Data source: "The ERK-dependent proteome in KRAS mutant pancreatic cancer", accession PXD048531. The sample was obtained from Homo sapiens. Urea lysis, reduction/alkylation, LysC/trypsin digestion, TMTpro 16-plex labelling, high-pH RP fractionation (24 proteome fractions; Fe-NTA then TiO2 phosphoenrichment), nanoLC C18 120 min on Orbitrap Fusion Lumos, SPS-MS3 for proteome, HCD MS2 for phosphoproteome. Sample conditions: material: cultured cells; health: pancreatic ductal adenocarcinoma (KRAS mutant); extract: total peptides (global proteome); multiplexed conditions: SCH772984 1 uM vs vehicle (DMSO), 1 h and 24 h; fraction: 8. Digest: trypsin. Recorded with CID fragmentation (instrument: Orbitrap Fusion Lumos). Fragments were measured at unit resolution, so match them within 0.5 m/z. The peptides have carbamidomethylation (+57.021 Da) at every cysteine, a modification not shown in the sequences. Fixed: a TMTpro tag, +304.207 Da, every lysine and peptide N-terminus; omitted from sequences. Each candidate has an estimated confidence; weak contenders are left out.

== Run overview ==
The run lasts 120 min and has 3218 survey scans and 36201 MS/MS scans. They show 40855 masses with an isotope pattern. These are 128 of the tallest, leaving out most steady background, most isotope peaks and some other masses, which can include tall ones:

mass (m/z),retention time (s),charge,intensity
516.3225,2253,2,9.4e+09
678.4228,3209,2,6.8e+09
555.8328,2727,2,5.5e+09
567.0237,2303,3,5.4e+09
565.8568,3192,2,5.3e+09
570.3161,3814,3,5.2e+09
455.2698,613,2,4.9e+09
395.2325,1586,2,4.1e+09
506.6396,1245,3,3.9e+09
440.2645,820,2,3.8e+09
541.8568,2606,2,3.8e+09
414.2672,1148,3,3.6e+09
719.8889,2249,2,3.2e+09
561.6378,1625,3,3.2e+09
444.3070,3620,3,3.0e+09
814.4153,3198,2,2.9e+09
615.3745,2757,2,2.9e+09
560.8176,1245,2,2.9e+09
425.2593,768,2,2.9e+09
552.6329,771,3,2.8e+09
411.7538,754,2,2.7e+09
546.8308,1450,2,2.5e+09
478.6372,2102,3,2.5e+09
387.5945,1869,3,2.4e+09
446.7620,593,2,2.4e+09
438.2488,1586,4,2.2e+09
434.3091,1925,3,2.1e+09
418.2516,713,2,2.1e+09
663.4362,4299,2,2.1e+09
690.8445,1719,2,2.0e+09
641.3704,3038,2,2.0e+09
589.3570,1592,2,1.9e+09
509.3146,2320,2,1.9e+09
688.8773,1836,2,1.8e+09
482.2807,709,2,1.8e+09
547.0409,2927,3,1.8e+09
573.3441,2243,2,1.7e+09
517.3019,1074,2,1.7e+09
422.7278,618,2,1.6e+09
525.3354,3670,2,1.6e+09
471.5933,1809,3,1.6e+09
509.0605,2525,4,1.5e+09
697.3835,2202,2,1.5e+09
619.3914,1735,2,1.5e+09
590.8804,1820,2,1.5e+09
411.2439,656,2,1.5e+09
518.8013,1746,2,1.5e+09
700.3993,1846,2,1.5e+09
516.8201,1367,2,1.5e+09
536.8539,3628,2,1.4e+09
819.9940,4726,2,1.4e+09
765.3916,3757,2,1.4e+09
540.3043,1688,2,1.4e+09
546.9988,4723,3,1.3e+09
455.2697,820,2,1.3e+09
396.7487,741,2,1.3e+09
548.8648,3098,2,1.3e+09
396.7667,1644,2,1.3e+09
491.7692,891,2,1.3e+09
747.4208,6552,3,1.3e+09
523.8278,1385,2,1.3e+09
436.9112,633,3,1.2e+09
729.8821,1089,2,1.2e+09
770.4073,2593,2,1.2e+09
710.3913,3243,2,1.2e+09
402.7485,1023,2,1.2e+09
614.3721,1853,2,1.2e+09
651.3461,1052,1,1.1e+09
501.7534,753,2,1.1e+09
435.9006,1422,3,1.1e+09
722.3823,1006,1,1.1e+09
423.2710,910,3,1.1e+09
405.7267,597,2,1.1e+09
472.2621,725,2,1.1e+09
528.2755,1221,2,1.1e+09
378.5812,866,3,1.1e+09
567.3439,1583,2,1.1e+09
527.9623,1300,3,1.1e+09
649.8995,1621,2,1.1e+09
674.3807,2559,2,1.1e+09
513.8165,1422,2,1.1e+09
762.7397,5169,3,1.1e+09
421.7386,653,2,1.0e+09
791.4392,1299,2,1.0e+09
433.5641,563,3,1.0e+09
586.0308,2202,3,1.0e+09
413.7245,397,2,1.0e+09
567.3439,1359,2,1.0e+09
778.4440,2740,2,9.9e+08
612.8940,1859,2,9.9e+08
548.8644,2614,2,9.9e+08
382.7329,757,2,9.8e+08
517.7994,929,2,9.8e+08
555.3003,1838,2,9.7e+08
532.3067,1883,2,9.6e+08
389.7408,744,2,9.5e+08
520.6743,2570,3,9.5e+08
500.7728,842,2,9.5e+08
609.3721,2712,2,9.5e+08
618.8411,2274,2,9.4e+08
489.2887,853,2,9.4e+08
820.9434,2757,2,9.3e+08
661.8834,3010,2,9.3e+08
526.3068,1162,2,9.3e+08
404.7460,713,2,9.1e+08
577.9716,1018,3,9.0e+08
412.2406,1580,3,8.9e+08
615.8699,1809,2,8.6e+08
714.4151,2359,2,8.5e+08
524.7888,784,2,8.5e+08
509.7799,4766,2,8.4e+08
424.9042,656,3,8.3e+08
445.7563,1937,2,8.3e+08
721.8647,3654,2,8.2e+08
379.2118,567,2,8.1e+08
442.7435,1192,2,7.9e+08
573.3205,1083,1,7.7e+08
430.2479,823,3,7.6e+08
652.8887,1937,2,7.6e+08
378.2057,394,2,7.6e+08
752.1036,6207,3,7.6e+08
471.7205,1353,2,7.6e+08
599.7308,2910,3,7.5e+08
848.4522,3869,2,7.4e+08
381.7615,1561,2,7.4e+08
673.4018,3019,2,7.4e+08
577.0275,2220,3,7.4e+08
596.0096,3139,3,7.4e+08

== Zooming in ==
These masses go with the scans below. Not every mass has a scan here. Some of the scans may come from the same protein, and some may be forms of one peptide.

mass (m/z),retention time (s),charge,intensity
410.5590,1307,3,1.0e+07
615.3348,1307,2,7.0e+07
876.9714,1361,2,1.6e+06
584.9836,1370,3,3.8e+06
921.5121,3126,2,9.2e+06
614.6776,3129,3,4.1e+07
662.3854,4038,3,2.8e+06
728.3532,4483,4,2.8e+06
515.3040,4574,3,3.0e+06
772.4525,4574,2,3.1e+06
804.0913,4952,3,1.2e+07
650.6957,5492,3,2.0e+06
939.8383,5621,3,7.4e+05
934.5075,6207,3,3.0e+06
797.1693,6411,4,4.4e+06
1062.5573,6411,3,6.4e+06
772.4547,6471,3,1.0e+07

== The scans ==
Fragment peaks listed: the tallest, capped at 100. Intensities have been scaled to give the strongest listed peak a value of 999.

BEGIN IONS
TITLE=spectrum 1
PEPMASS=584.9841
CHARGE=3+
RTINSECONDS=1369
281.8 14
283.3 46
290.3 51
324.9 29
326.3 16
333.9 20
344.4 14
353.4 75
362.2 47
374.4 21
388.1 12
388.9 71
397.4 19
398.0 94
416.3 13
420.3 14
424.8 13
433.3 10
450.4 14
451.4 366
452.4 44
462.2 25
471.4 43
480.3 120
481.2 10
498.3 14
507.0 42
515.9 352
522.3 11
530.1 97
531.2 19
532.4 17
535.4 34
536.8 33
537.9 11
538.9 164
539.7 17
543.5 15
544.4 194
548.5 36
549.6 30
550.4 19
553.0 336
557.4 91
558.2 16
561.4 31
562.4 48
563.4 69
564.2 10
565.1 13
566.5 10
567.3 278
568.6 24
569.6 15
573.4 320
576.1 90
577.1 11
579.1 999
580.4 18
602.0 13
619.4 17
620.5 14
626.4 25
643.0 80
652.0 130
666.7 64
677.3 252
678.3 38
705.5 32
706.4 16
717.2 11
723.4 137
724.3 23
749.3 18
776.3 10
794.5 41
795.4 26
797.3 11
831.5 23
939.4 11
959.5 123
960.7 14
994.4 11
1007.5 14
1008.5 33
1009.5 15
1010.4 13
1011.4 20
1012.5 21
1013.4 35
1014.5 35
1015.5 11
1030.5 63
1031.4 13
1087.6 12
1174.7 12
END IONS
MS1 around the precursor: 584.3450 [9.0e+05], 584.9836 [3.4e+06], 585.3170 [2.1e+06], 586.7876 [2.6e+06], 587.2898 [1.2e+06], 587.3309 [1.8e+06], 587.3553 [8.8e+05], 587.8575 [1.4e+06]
First choice: QDEPGQAGSQK [99%]
Ions assigned:
290.3	y2 2+
362.2	y4 2+
398.0	y5 2+
451.4	y1
452.4	y1 13C
480.3	b6 2+
515.9	b7 2+
535.4	b8-H2O 2+
538.9	y8 2+
544.4	b8 2+
561.4	y2-H2O
562.4	y2-NH3
643.0	b10-H2O 2+
652.0	b10 2+ or y10-H2O 2+
677.3	b3
678.3	b3 13C
723.4	y4
724.3	y4 13C
794.5	y5
795.4	y5 13C
831.5	b5
959.5	b6
960.7	b6 13C
1012.5	b7-H2O
1030.5	b7
1031.4	b7 13C

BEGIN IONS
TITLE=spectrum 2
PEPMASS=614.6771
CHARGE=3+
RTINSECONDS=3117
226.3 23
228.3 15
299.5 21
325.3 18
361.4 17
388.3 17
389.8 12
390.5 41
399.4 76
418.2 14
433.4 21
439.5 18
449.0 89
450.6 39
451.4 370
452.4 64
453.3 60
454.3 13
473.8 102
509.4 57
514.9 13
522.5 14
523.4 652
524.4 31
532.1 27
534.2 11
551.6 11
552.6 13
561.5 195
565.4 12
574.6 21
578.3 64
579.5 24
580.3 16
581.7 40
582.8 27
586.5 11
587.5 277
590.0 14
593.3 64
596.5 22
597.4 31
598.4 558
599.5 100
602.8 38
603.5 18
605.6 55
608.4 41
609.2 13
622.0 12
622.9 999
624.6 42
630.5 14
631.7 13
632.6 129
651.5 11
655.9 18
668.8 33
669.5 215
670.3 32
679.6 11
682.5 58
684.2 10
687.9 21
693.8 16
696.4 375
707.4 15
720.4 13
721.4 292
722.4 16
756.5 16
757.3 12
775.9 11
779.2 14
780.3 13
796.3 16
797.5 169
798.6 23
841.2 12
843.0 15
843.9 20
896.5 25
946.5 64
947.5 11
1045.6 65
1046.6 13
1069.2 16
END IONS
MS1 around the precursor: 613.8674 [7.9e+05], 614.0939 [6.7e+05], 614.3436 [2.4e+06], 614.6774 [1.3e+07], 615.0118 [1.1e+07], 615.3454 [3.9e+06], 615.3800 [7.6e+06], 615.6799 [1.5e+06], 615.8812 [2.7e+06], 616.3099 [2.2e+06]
First choice: QCQPQVQAFK [99%]
Ions assigned:
226.3	y1 2+
399.4	y4 2+
449.0	y5 2+
451.4	y1
452.4	y1 13C
473.8	b5 2+
523.4	b6 2+
561.5	y7 2+
578.3	b7-H2O 2+
587.5	b7 2+
593.3	b2
598.4	y2
599.5	y2 13C
622.9	b8 2+
669.5	y3
670.3	y3 13C
696.4	b9 2+
721.4	b3
722.4	b3 13C
797.5	y4
798.6	y4 13C
896.5	y5
946.5	b5
947.5	b5 13C
1045.6	b6
1046.6	b6 13C

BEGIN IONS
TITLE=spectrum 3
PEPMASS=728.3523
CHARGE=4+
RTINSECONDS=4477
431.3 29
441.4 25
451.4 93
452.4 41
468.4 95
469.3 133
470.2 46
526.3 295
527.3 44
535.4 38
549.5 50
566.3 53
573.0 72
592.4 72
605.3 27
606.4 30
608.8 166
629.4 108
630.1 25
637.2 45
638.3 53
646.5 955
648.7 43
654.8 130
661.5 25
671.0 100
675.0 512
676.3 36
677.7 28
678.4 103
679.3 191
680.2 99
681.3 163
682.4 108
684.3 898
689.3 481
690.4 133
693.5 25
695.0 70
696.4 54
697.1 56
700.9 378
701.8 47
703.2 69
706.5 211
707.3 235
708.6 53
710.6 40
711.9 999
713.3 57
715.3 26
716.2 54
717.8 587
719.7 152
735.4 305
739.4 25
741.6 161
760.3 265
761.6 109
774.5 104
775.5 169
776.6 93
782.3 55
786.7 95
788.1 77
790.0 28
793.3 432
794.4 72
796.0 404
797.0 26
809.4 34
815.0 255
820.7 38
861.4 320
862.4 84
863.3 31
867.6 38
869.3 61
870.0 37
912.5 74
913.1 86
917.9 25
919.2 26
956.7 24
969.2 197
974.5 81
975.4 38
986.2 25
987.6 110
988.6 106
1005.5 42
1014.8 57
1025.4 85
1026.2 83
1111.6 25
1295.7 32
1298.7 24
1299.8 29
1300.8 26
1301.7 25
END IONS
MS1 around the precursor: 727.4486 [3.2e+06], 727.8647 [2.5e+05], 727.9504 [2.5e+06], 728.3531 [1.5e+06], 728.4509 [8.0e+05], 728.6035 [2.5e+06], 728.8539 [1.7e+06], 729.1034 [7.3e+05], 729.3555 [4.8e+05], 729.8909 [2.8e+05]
First choice: EDEDPHRPPTSEELLTAYGYMR [99%]
Ions assigned:
469.3	y3
470.2	y3 13C
526.3	y4
527.3	y4 13C
608.8	y10 2+ or b13 3+
646.5	b14 3+
678.4	b3
684.3	b15 3+
689.3	y5
690.4	y5 13C
717.8	b16 3+
741.6	b17 3+
760.3	y6
774.5	b11-H2O 2+
793.3	b4
794.4	b4 13C
796.0	b18 3+
815.0	b19 3+
861.4	y7
862.4	y7 13C
912.5	b13 2+
969.2	b14 2+
974.5	y8
975.4	y8 13C
1025.4	b15 2+
1111.6	b17 2+

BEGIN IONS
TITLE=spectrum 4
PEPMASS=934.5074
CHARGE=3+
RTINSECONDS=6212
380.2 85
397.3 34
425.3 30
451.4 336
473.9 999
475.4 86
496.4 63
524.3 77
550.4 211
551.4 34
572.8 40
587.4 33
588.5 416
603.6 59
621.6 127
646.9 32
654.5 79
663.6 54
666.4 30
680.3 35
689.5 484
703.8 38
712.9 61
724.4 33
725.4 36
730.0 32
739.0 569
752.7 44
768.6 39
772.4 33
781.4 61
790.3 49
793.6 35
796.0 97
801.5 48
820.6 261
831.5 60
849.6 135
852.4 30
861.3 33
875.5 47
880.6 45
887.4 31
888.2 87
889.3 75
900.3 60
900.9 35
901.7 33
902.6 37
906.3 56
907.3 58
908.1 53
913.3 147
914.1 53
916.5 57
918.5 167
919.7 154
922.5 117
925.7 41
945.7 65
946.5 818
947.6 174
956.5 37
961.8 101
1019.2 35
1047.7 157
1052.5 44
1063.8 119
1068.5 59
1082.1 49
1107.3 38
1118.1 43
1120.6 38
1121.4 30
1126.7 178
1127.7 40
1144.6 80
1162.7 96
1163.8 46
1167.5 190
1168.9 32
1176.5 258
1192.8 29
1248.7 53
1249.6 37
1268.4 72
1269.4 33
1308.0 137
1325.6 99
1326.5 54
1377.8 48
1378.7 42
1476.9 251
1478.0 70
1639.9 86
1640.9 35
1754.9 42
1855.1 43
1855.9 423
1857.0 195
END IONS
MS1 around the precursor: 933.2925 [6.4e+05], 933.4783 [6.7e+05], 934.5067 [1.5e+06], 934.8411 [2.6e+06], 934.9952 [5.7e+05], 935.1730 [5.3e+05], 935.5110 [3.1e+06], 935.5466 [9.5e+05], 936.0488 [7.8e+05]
First choice: GLLPSQYGQEVYDTPPMAVK [99%]
Ions assigned:
451.4	y1
473.9	y6 2+
475.4	b2
524.3	y7 2+
550.4	y2
551.4	y2 13C
588.5	b3
621.6	y3
689.5	b10 2+
712.9	y10 2+
739.0	b11 2+
752.7	y4
772.4	b5
820.6	b12 2+
849.6	y5
946.5	y6
947.6	y6 13C
1047.7	y7
1063.8	b7
1082.1	b17-H2O 2+
1120.6	b8
1121.4	b8 13C
1126.7	b18 2+
1144.6	y8-H2O
1162.7	y8
1163.8	y8 13C
1176.5	b19 2+
1248.7	b9
1249.6	b9 13C
1325.6	y9
1326.5	y9 13C
1377.8	b10
1378.7	b10 13C
1476.9	b11
1478.0	b11 13C
1639.9	b12
1640.9	b12 13C
1754.9	b13
1855.9	b14
1857.0	b14 13C

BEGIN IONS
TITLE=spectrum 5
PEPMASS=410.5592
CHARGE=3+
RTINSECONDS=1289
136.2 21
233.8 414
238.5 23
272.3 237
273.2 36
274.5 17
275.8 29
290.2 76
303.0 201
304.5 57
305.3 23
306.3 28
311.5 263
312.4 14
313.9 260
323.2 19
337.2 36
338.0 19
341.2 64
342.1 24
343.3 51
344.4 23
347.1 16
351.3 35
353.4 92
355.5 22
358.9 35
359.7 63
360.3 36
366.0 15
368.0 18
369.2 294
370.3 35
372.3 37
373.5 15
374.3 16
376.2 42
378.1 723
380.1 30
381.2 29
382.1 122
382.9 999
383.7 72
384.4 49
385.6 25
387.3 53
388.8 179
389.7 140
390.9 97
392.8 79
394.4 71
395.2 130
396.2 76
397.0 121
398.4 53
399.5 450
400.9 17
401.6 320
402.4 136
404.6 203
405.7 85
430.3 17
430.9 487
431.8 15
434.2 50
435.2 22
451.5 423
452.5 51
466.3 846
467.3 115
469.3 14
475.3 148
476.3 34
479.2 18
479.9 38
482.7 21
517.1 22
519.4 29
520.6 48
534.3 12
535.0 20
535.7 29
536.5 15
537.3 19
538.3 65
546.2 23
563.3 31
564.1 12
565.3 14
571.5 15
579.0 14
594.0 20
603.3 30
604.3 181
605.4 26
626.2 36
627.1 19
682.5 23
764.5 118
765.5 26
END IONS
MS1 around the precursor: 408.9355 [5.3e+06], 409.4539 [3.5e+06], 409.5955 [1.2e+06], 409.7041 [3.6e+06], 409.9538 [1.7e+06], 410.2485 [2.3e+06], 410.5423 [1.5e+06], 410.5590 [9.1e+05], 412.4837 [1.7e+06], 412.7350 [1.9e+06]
First choice: AVECPPPR [99%]
Ions assigned:
233.8	y4 2+
272.3	y2
313.9	y5 2+
369.2	y3
370.3	y3 13C
378.1	y6 2+
382.9	b4 2+
404.6	p-H2O 3+
466.3	y4
467.3	y4 13C
475.3	b2
476.3	b2 13C
604.3	b3
605.4	b3 13C
626.2	y5
627.1	y5 13C
764.5	b4
765.5	b4 13C

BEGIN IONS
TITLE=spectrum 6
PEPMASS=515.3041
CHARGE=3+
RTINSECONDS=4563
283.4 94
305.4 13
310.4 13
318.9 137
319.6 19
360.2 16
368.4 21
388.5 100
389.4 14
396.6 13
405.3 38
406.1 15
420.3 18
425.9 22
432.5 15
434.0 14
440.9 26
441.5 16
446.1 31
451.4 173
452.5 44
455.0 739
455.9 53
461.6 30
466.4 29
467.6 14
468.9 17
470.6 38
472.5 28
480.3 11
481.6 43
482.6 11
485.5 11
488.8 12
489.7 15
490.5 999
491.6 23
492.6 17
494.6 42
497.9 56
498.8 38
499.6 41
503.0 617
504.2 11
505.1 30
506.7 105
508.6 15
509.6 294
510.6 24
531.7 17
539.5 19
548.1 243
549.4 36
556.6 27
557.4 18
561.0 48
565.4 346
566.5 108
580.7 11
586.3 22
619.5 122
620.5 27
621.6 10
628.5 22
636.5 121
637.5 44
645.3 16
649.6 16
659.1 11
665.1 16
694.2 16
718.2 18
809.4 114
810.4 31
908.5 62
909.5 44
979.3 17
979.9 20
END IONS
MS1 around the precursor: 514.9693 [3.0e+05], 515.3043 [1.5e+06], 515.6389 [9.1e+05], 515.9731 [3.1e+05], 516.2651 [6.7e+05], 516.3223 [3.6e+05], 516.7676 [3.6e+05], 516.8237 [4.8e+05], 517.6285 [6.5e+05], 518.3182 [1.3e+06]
First choice: LFEDVANK [99%]
Ions assigned:
283.4	y2 2+ or b2 2+
318.9	y3 2+
368.4	y4 2+
405.3	b4 2+
425.9	y5 2+
451.4	y1
452.5	y1 13C
455.0	b5 2+
490.5	y6 2+ or b6 2+
509.6	p-H2O 3+
565.4	y2 or b2
619.5	y3-NH3
620.5	y3-NH3 13C
636.5	y3
637.5	y3 13C
809.4	b4
810.4	b4 13C
908.5	b5
909.5	b5 13C

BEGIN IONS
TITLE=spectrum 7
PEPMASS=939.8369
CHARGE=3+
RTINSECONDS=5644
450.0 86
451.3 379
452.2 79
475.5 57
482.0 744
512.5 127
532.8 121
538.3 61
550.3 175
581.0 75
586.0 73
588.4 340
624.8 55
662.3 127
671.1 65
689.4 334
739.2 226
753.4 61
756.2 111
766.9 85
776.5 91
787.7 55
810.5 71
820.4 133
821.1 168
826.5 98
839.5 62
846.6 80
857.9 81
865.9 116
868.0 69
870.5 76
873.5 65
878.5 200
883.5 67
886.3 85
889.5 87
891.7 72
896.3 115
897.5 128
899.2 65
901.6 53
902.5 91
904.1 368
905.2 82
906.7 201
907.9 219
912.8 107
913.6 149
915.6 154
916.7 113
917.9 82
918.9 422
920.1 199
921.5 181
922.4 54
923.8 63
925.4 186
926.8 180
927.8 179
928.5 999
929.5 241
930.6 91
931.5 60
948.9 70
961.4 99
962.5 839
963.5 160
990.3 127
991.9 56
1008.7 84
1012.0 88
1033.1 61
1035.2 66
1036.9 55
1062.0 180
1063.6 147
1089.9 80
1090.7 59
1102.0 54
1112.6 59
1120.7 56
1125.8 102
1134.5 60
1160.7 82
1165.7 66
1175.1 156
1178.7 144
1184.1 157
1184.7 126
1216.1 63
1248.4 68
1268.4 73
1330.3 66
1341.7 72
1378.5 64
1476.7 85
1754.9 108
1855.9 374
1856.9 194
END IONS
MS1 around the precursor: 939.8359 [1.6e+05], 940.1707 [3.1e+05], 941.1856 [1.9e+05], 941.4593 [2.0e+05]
Compared with scan 4, the neutral mass is about 15.99 Da heavier. Recurring here: scan 4's b8, b10 2+, b11, b11 2+, b12 2+, b14, y1 and y2. Moved by the same mass, divided by the ion's charge: that scan's b18 2+ to 1134.5, b19 2+ to 1184.1, y6 to 962.5, y6 2+ to 482.0, y8 to 1178.7.
First choice: GLLPSQYGQEVYDTPPM[Oxidation]AVK [99%]
Ions assigned:
451.3	y1
452.2	y1 13C
482.0	y6 2+
550.3	y2
588.4	b3
689.4	b10 2+
739.2	b11 2+
776.5	y11-H2O 2+
820.4	b12 2+
883.5	b6-NH3
928.5	b14 2+
962.5	y6
963.5	y6 13C
1063.6	y7 or b7
1120.7	b8
1134.5	b18 2+
1160.7	y8-H2O
1175.1	b19-H2O 2+
1178.7	y8
1184.1	b19 2+
1341.7	y9
1476.7	b11
1754.9	y13 or b13
1855.9	b14
1856.9	b14 13C

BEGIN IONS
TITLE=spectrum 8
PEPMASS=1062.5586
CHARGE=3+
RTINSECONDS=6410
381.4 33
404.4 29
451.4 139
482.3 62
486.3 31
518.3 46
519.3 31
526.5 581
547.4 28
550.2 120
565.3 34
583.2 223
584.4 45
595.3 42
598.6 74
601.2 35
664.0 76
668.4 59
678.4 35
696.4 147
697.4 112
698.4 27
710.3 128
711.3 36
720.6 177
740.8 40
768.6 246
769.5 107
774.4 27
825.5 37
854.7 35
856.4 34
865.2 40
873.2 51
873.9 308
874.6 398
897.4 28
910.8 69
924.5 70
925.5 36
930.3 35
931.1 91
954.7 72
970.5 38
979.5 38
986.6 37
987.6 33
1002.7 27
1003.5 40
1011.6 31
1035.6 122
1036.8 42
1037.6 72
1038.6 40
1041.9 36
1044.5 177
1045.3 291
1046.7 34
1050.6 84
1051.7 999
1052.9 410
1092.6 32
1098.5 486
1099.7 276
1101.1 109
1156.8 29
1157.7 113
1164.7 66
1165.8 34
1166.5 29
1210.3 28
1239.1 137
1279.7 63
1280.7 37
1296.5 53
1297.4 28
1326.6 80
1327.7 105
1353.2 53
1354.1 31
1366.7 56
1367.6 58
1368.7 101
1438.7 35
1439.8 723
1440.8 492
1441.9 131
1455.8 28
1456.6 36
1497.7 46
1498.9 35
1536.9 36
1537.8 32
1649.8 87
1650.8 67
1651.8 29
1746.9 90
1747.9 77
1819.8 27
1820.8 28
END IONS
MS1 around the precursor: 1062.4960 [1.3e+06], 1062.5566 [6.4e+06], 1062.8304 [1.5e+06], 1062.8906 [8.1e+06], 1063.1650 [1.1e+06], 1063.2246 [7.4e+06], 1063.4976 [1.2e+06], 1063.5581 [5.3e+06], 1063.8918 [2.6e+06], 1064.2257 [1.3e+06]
First choice: VYCENQPMLPIGLSDIPGEAM[Oxidation]VK [99%]
Ions assigned:
404.4	b1
451.4	y1
526.5	y7 2+
720.6	b9 2+
768.6	y4
769.5	y4 13C
856.4	b4
873.9	y14 2+
970.5	b5
1011.6	b15 2+
1035.6	y17-H2O 2+
1044.5	y17 2+
1051.7	y7
1098.5	b6
1164.7	y8
1279.7	y9
1280.7	y9 13C
1326.6	b8
1366.7	y10
1367.6	y10 13C
1439.8	b9
1440.8	b9 13C
1649.8	b11
1650.8	b11 13C
1746.9	y14
1747.9	y14 13C

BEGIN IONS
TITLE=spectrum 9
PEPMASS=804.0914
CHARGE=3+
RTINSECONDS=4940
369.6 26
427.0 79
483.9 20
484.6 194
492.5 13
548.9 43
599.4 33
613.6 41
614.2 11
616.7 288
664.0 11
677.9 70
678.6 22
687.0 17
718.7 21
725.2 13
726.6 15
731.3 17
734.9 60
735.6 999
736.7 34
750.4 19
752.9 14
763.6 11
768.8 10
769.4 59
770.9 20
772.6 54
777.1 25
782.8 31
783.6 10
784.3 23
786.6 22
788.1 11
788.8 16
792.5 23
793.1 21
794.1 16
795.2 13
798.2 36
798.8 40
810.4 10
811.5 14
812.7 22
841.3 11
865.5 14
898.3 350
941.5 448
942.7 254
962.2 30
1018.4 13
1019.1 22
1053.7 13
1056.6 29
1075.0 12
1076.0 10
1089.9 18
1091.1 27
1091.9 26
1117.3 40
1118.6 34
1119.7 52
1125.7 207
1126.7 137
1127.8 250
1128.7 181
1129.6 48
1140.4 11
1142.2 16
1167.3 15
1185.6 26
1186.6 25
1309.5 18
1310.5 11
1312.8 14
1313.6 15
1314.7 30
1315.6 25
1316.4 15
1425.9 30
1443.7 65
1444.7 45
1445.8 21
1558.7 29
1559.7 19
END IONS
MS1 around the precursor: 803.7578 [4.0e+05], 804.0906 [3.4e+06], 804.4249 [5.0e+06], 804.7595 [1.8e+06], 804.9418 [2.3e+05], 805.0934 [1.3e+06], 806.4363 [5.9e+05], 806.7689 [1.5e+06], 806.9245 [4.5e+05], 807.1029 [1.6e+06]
First choice: KDDEEEDPLDQLISR [99%]
Ions assigned:
427.0	b2 2+
484.6	b3 2+
548.9	b4 2+
599.4	y5-NH3
613.6	b5 2+
616.7	y5
677.9	b6 2+
735.6	b7 2+
898.3	b10 2+
941.5	y8
942.7	y8 13C
962.2	b11 2+
1056.6	y9
1118.6	b14 2+
1185.6	y10
1314.7	y11
1315.6	y11 13C
1443.7	y12
1444.7	y12 13C
1558.7	y13
1559.7	y13 13C

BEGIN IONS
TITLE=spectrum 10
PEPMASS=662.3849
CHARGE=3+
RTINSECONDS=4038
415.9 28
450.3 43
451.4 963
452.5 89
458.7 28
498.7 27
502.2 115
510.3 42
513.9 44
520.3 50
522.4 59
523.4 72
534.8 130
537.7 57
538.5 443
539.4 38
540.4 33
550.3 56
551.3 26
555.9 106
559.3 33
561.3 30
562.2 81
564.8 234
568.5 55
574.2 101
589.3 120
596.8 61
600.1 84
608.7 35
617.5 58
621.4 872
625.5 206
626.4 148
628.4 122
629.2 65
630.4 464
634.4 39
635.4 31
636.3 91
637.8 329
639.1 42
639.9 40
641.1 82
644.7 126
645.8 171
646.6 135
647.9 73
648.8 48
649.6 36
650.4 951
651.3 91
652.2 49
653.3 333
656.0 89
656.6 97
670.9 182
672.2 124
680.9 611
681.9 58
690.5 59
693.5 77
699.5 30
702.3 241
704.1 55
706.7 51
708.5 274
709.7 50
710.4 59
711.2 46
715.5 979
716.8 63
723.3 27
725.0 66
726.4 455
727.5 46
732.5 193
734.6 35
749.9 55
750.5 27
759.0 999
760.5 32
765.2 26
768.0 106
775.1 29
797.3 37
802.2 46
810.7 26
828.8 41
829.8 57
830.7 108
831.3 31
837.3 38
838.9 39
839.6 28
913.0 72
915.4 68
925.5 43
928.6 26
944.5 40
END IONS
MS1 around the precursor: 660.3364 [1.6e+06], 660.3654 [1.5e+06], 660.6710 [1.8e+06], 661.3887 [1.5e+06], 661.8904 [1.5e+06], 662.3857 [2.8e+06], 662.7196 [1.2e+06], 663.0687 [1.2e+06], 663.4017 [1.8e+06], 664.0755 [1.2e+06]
First choice: VASPDAVTTITSSK [80%]; or anything else [20%]
Ions assigned:
451.4	y1
452.5	y1 13C
538.5	y2
539.4	y2 13C
574.2	b9 2+
621.4	b10-H2O 2+
625.5	y3
630.4	b10 2+
656.6	p-H2O 3+
680.9	b11 2+
708.5	y4-H2O
709.7	y4-H2O 13C
715.5	b12-H2O 2+
726.4	y4
727.5	y4 13C
759.0	b13-H2O 2+
768.0	b13 2+
839.6	y5
944.5	b7

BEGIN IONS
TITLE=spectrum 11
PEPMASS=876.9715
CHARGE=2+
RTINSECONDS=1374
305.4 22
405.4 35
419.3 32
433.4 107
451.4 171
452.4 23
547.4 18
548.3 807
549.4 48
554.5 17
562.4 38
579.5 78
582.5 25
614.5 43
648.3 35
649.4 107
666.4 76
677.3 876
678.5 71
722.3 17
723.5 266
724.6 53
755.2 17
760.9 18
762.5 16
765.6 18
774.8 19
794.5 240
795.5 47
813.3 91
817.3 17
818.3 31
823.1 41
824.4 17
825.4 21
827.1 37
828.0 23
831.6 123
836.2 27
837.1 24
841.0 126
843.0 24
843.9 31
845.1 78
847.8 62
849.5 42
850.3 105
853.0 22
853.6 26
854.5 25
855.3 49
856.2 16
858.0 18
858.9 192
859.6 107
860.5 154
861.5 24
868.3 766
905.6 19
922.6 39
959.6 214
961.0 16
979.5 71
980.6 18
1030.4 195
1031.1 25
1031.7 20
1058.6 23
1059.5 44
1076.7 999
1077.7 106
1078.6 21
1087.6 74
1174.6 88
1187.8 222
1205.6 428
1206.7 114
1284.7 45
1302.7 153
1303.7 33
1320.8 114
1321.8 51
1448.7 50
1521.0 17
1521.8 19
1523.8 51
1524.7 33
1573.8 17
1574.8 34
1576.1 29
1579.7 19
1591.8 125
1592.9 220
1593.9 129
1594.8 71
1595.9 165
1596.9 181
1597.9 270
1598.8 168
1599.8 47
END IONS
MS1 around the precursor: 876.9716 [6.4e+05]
Same neutral mass as scan 1, at another charge and at about the same time. The peaks in common include that scan's b3, b6, b7, y1, y4 and y5.
First choice: QDEPGQAGSQK [99%]
Ions assigned:
405.4	a1
433.4	b1 or y1-H2O
451.4	y1
452.4	y1 13C
548.3	b2
549.4	b2 13C
562.4	y2-NH3
579.5	y2
649.4	a3 or y3-NH3
666.4	y3
677.3	b3
723.5	y4
724.6	y4 13C
794.5	y5
795.5	y5 13C
868.3	p-H2O 2+
922.6	y6
959.6	b6
979.5	y7
980.6	y7 13C
1030.4	b7
1058.6	y8-H2O
1076.7	y8
1077.7	y8 13C
1087.6	b8
1174.6	b9
1205.6	y9
1206.7	y9 13C
1284.7	b10-H2O
1302.7	b10 or y10-H2O
1320.8	y10
1321.8	y10 13C

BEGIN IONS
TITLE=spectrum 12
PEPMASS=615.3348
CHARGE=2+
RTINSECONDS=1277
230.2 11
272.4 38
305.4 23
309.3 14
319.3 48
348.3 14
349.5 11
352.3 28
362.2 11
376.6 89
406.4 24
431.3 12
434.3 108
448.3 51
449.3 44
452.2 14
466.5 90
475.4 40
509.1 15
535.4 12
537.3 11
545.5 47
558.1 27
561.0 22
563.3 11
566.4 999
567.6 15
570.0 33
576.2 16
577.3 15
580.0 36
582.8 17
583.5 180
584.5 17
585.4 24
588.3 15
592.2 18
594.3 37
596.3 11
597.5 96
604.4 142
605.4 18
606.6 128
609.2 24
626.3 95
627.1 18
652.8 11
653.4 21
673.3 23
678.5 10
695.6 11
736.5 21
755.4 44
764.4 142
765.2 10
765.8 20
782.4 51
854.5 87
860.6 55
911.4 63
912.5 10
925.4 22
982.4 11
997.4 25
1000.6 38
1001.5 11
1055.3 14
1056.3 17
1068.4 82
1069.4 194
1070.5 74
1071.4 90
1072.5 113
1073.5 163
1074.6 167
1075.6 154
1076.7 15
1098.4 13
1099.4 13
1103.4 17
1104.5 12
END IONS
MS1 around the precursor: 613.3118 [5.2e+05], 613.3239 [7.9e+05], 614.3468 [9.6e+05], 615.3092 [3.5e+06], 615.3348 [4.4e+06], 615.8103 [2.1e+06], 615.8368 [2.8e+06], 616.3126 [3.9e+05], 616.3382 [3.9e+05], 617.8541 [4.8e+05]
Same neutral mass as scan 5, at another charge and at about the same time. Recurring here: that scan's b2, b3, b4, y4 and y5.
First choice: AVECPPPR [99%]
Ions assigned:
448.3	y4-H2O
466.5	y4
475.4	b2
604.4	b3
605.4	b3 13C
606.6	p-H2O 2+
626.3	y5
736.5	a4
755.4	y6
764.4	b4
854.5	y7

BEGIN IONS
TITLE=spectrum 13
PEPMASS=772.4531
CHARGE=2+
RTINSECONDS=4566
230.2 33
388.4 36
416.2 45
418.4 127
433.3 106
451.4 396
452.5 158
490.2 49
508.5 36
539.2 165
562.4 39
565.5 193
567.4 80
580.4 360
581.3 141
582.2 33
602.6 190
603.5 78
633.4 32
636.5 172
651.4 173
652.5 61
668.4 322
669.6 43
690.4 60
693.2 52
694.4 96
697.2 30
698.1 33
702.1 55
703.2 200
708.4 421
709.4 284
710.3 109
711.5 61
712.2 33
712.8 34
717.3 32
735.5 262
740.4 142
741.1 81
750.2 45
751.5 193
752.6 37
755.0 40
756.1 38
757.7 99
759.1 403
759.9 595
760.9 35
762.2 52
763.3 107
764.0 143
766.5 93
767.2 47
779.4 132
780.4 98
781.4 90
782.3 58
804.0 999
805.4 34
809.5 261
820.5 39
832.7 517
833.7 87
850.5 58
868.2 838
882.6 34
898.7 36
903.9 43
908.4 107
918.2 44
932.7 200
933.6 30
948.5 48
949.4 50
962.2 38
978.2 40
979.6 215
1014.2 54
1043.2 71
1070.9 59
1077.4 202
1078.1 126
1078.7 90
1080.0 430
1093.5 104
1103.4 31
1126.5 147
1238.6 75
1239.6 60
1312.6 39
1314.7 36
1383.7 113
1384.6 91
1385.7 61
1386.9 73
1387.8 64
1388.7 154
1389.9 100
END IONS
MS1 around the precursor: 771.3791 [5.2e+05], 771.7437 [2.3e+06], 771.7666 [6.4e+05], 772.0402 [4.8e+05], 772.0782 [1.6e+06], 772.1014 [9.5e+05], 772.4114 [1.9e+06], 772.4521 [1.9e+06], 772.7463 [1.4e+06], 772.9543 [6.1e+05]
Same neutral mass as scan 6, at another charge and at about the same time. Shared peaks include that scan's b4, b5, y1 and y3.
First choice: LFEDVANK [99%]
Ions assigned:
418.4	b1
433.3	y1-H2O
451.4	y1
452.5	y1 13C
565.5	y2 or b2
636.5	y3
694.4	b3
735.5	y4
809.5	b4
850.5	y5
908.4	b5
979.6	y6 or b6
1126.5	y7

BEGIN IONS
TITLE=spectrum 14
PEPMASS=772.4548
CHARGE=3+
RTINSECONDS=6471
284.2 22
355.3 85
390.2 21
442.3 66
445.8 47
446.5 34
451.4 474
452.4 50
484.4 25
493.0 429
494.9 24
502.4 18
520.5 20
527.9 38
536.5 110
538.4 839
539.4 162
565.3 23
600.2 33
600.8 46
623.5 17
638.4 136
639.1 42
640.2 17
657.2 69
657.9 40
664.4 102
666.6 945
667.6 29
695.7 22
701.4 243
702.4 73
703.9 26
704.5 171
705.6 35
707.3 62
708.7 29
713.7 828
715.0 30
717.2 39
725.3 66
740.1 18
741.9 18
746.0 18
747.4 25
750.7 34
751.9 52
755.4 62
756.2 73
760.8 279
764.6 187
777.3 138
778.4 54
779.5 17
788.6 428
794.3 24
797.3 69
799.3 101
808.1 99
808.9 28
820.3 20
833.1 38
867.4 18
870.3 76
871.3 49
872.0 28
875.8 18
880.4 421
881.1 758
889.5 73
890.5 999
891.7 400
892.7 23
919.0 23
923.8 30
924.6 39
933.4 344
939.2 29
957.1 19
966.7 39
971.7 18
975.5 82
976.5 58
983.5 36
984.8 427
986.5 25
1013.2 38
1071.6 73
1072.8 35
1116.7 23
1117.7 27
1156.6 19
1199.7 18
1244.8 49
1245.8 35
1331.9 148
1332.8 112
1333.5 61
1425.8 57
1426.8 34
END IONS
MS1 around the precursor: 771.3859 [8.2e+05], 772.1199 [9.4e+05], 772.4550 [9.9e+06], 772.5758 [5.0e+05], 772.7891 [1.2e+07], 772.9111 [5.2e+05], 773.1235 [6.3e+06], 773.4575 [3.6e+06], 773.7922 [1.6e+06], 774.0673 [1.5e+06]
First choice: LFVLLPEQSPVSYSK [99%]
Ions assigned:
451.4	y1
452.4	y1 13C
493.0	y6 2+
536.5	y7 2+
538.4	y2
539.4	y2 13C
565.3	b2
664.4	b3
666.6	b9 2+
701.4	y3
702.4	y3 13C
704.5	y10-H2O 2+
713.7	y10 2+
715.0	b10 2+
764.6	b11 2+
777.3	b4
778.4	b4 13C
788.6	y4
799.3	b12-H2O 2+
808.1	b12 2+
890.5	b5
891.7	b5 13C
933.4	b14 2+
966.7	y6-H2O
984.8	y6
1071.6	y7
1072.8	y7 13C
1116.7	b7
1199.7	y8
1244.8	b8
1245.8	b8 13C
1331.9	b9
1332.8	b9 13C
1425.8	y10
1426.8	y10 13C

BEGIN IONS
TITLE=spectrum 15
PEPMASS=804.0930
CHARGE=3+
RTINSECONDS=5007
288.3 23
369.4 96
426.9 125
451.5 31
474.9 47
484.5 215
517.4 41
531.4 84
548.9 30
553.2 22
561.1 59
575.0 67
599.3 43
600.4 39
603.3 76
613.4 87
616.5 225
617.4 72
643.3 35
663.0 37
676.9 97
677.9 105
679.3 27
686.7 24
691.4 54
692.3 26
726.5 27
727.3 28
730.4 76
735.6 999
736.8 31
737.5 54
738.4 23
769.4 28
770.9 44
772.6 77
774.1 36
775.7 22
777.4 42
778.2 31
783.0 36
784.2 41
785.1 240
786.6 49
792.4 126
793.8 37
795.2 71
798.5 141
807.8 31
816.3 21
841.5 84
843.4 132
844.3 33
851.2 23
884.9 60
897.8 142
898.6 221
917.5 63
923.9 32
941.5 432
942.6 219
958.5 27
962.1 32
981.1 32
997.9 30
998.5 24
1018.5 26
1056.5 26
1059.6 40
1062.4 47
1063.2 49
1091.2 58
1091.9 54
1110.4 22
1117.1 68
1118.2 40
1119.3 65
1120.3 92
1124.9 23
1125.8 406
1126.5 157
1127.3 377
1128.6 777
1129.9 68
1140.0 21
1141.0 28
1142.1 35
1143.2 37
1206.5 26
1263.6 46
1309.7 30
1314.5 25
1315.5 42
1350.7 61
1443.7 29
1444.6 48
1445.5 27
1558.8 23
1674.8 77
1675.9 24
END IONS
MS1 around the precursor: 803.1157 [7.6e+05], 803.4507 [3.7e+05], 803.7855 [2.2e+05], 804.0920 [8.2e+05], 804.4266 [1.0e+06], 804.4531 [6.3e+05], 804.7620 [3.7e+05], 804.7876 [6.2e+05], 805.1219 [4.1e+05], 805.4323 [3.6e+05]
The same precursor as scan 9. Shared peaks include scan 9's b10 2+, b11 2+, y5, y8, y9, y11, y12 and y13.
First choice: KDDEEEDPLDQLISR [99%]
Ions assigned:
369.4	b1 2+
426.9	b2 2+
484.5	b3 2+
613.4	b5 2+
616.5	y5
617.4	y5 13C
677.9	b6 2+
735.6	b7 2+
737.5	b1
738.4	b1 13C
798.5	p-H2O 3+
897.8	b10 2+
941.5	y8
942.6	y8 13C
962.1	b11 2+
1018.5	b12 2+
1056.5	y9
1314.5	y11
1443.7	y12
1558.8	y13

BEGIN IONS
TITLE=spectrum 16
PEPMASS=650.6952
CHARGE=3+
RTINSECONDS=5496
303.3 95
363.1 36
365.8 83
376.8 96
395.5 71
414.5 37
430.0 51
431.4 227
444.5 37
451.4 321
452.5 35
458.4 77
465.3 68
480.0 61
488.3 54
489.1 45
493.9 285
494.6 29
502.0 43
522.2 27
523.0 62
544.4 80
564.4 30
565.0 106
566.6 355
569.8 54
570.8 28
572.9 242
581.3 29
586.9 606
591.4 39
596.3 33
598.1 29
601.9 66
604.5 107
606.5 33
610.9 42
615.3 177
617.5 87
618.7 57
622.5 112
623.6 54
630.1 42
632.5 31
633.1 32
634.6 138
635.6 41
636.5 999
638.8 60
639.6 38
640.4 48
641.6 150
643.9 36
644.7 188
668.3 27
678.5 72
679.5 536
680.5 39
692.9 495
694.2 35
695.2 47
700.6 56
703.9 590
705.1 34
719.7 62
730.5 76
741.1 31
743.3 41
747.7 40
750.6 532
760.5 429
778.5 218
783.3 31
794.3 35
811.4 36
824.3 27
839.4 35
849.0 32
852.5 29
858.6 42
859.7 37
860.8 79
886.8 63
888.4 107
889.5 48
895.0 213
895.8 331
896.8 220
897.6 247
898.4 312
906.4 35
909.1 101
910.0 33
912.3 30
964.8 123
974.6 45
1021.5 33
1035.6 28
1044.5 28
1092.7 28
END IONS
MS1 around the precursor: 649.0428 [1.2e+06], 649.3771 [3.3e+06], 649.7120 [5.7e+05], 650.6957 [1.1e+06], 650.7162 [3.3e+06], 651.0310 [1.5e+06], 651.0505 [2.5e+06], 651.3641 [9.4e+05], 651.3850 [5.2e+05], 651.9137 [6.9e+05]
First choice: LQALQADYQALQQR [90%]
Ions assigned:
303.3	y2
365.8	b4 2+
431.4	y3
544.4	y4
604.5	b8 2+
615.3	y5
617.5	b3
644.7	p-H2O 3+
703.9	b10 2+
730.5	b4
760.5	b11 2+
858.6	b5
888.4	b13 2+
906.4	y7
1021.5	y8
1044.5	b7

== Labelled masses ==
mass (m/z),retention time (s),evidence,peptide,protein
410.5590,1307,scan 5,AVECPPPR,KARS1
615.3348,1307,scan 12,AVECPPPR,KARS1
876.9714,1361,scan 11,QDEPGQAGSQK,ARID2
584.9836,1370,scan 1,QDEPGQAGSQK,ARID2
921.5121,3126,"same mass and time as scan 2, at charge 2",QCQPQVQAFK,COA4
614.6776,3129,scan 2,QCQPQVQAFK,COA4
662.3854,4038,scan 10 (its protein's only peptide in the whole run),VASPDAVTTITSSK (uncertain),"DDX28, if the peptide is right (rests on one peptide)"
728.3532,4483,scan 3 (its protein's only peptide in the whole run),EDEDPHRPPTSEELLTAYGYMR,LSG1 (rests on one peptide)
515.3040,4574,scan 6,LFEDVANK,USP47
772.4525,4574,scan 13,LFEDVANK,USP47
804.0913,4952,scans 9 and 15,KDDEEEDPLDQLISR,COA4
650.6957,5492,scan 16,LQALQADYQALQQR,FYCO1
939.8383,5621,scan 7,GLLPSQYGQEVYDTPPM[Oxidation]AVK,BCAR1
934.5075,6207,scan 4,GLLPSQYGQEVYDTPPMAVK,BCAR1
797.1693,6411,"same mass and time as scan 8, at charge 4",VYCENQPMLPIGLSDIPGEAM[Oxidation]VK,CSNK2B
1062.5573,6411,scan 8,VYCENQPMLPIGLSDIPGEAM[Oxidation]VK,CSNK2B
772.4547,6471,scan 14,LFVLLPEQSPVSYSK,USP47

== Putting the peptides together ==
- Scans 2, 9 and 15: 2 peptides of Cytochrome c oxidase assembly factor 4 homolog, mitochondrial (COA4, Q9NYJ1). These scans cover residues 17-31 and 53-62 of its 87 residues.
- Scans 6, 13 and 14: 2 peptides of Ubiquitin carboxyl-terminal hydrolase 47 (USP47, Q96K76). These scans cover residues 73-80 and 824-838 of its 1375 residues.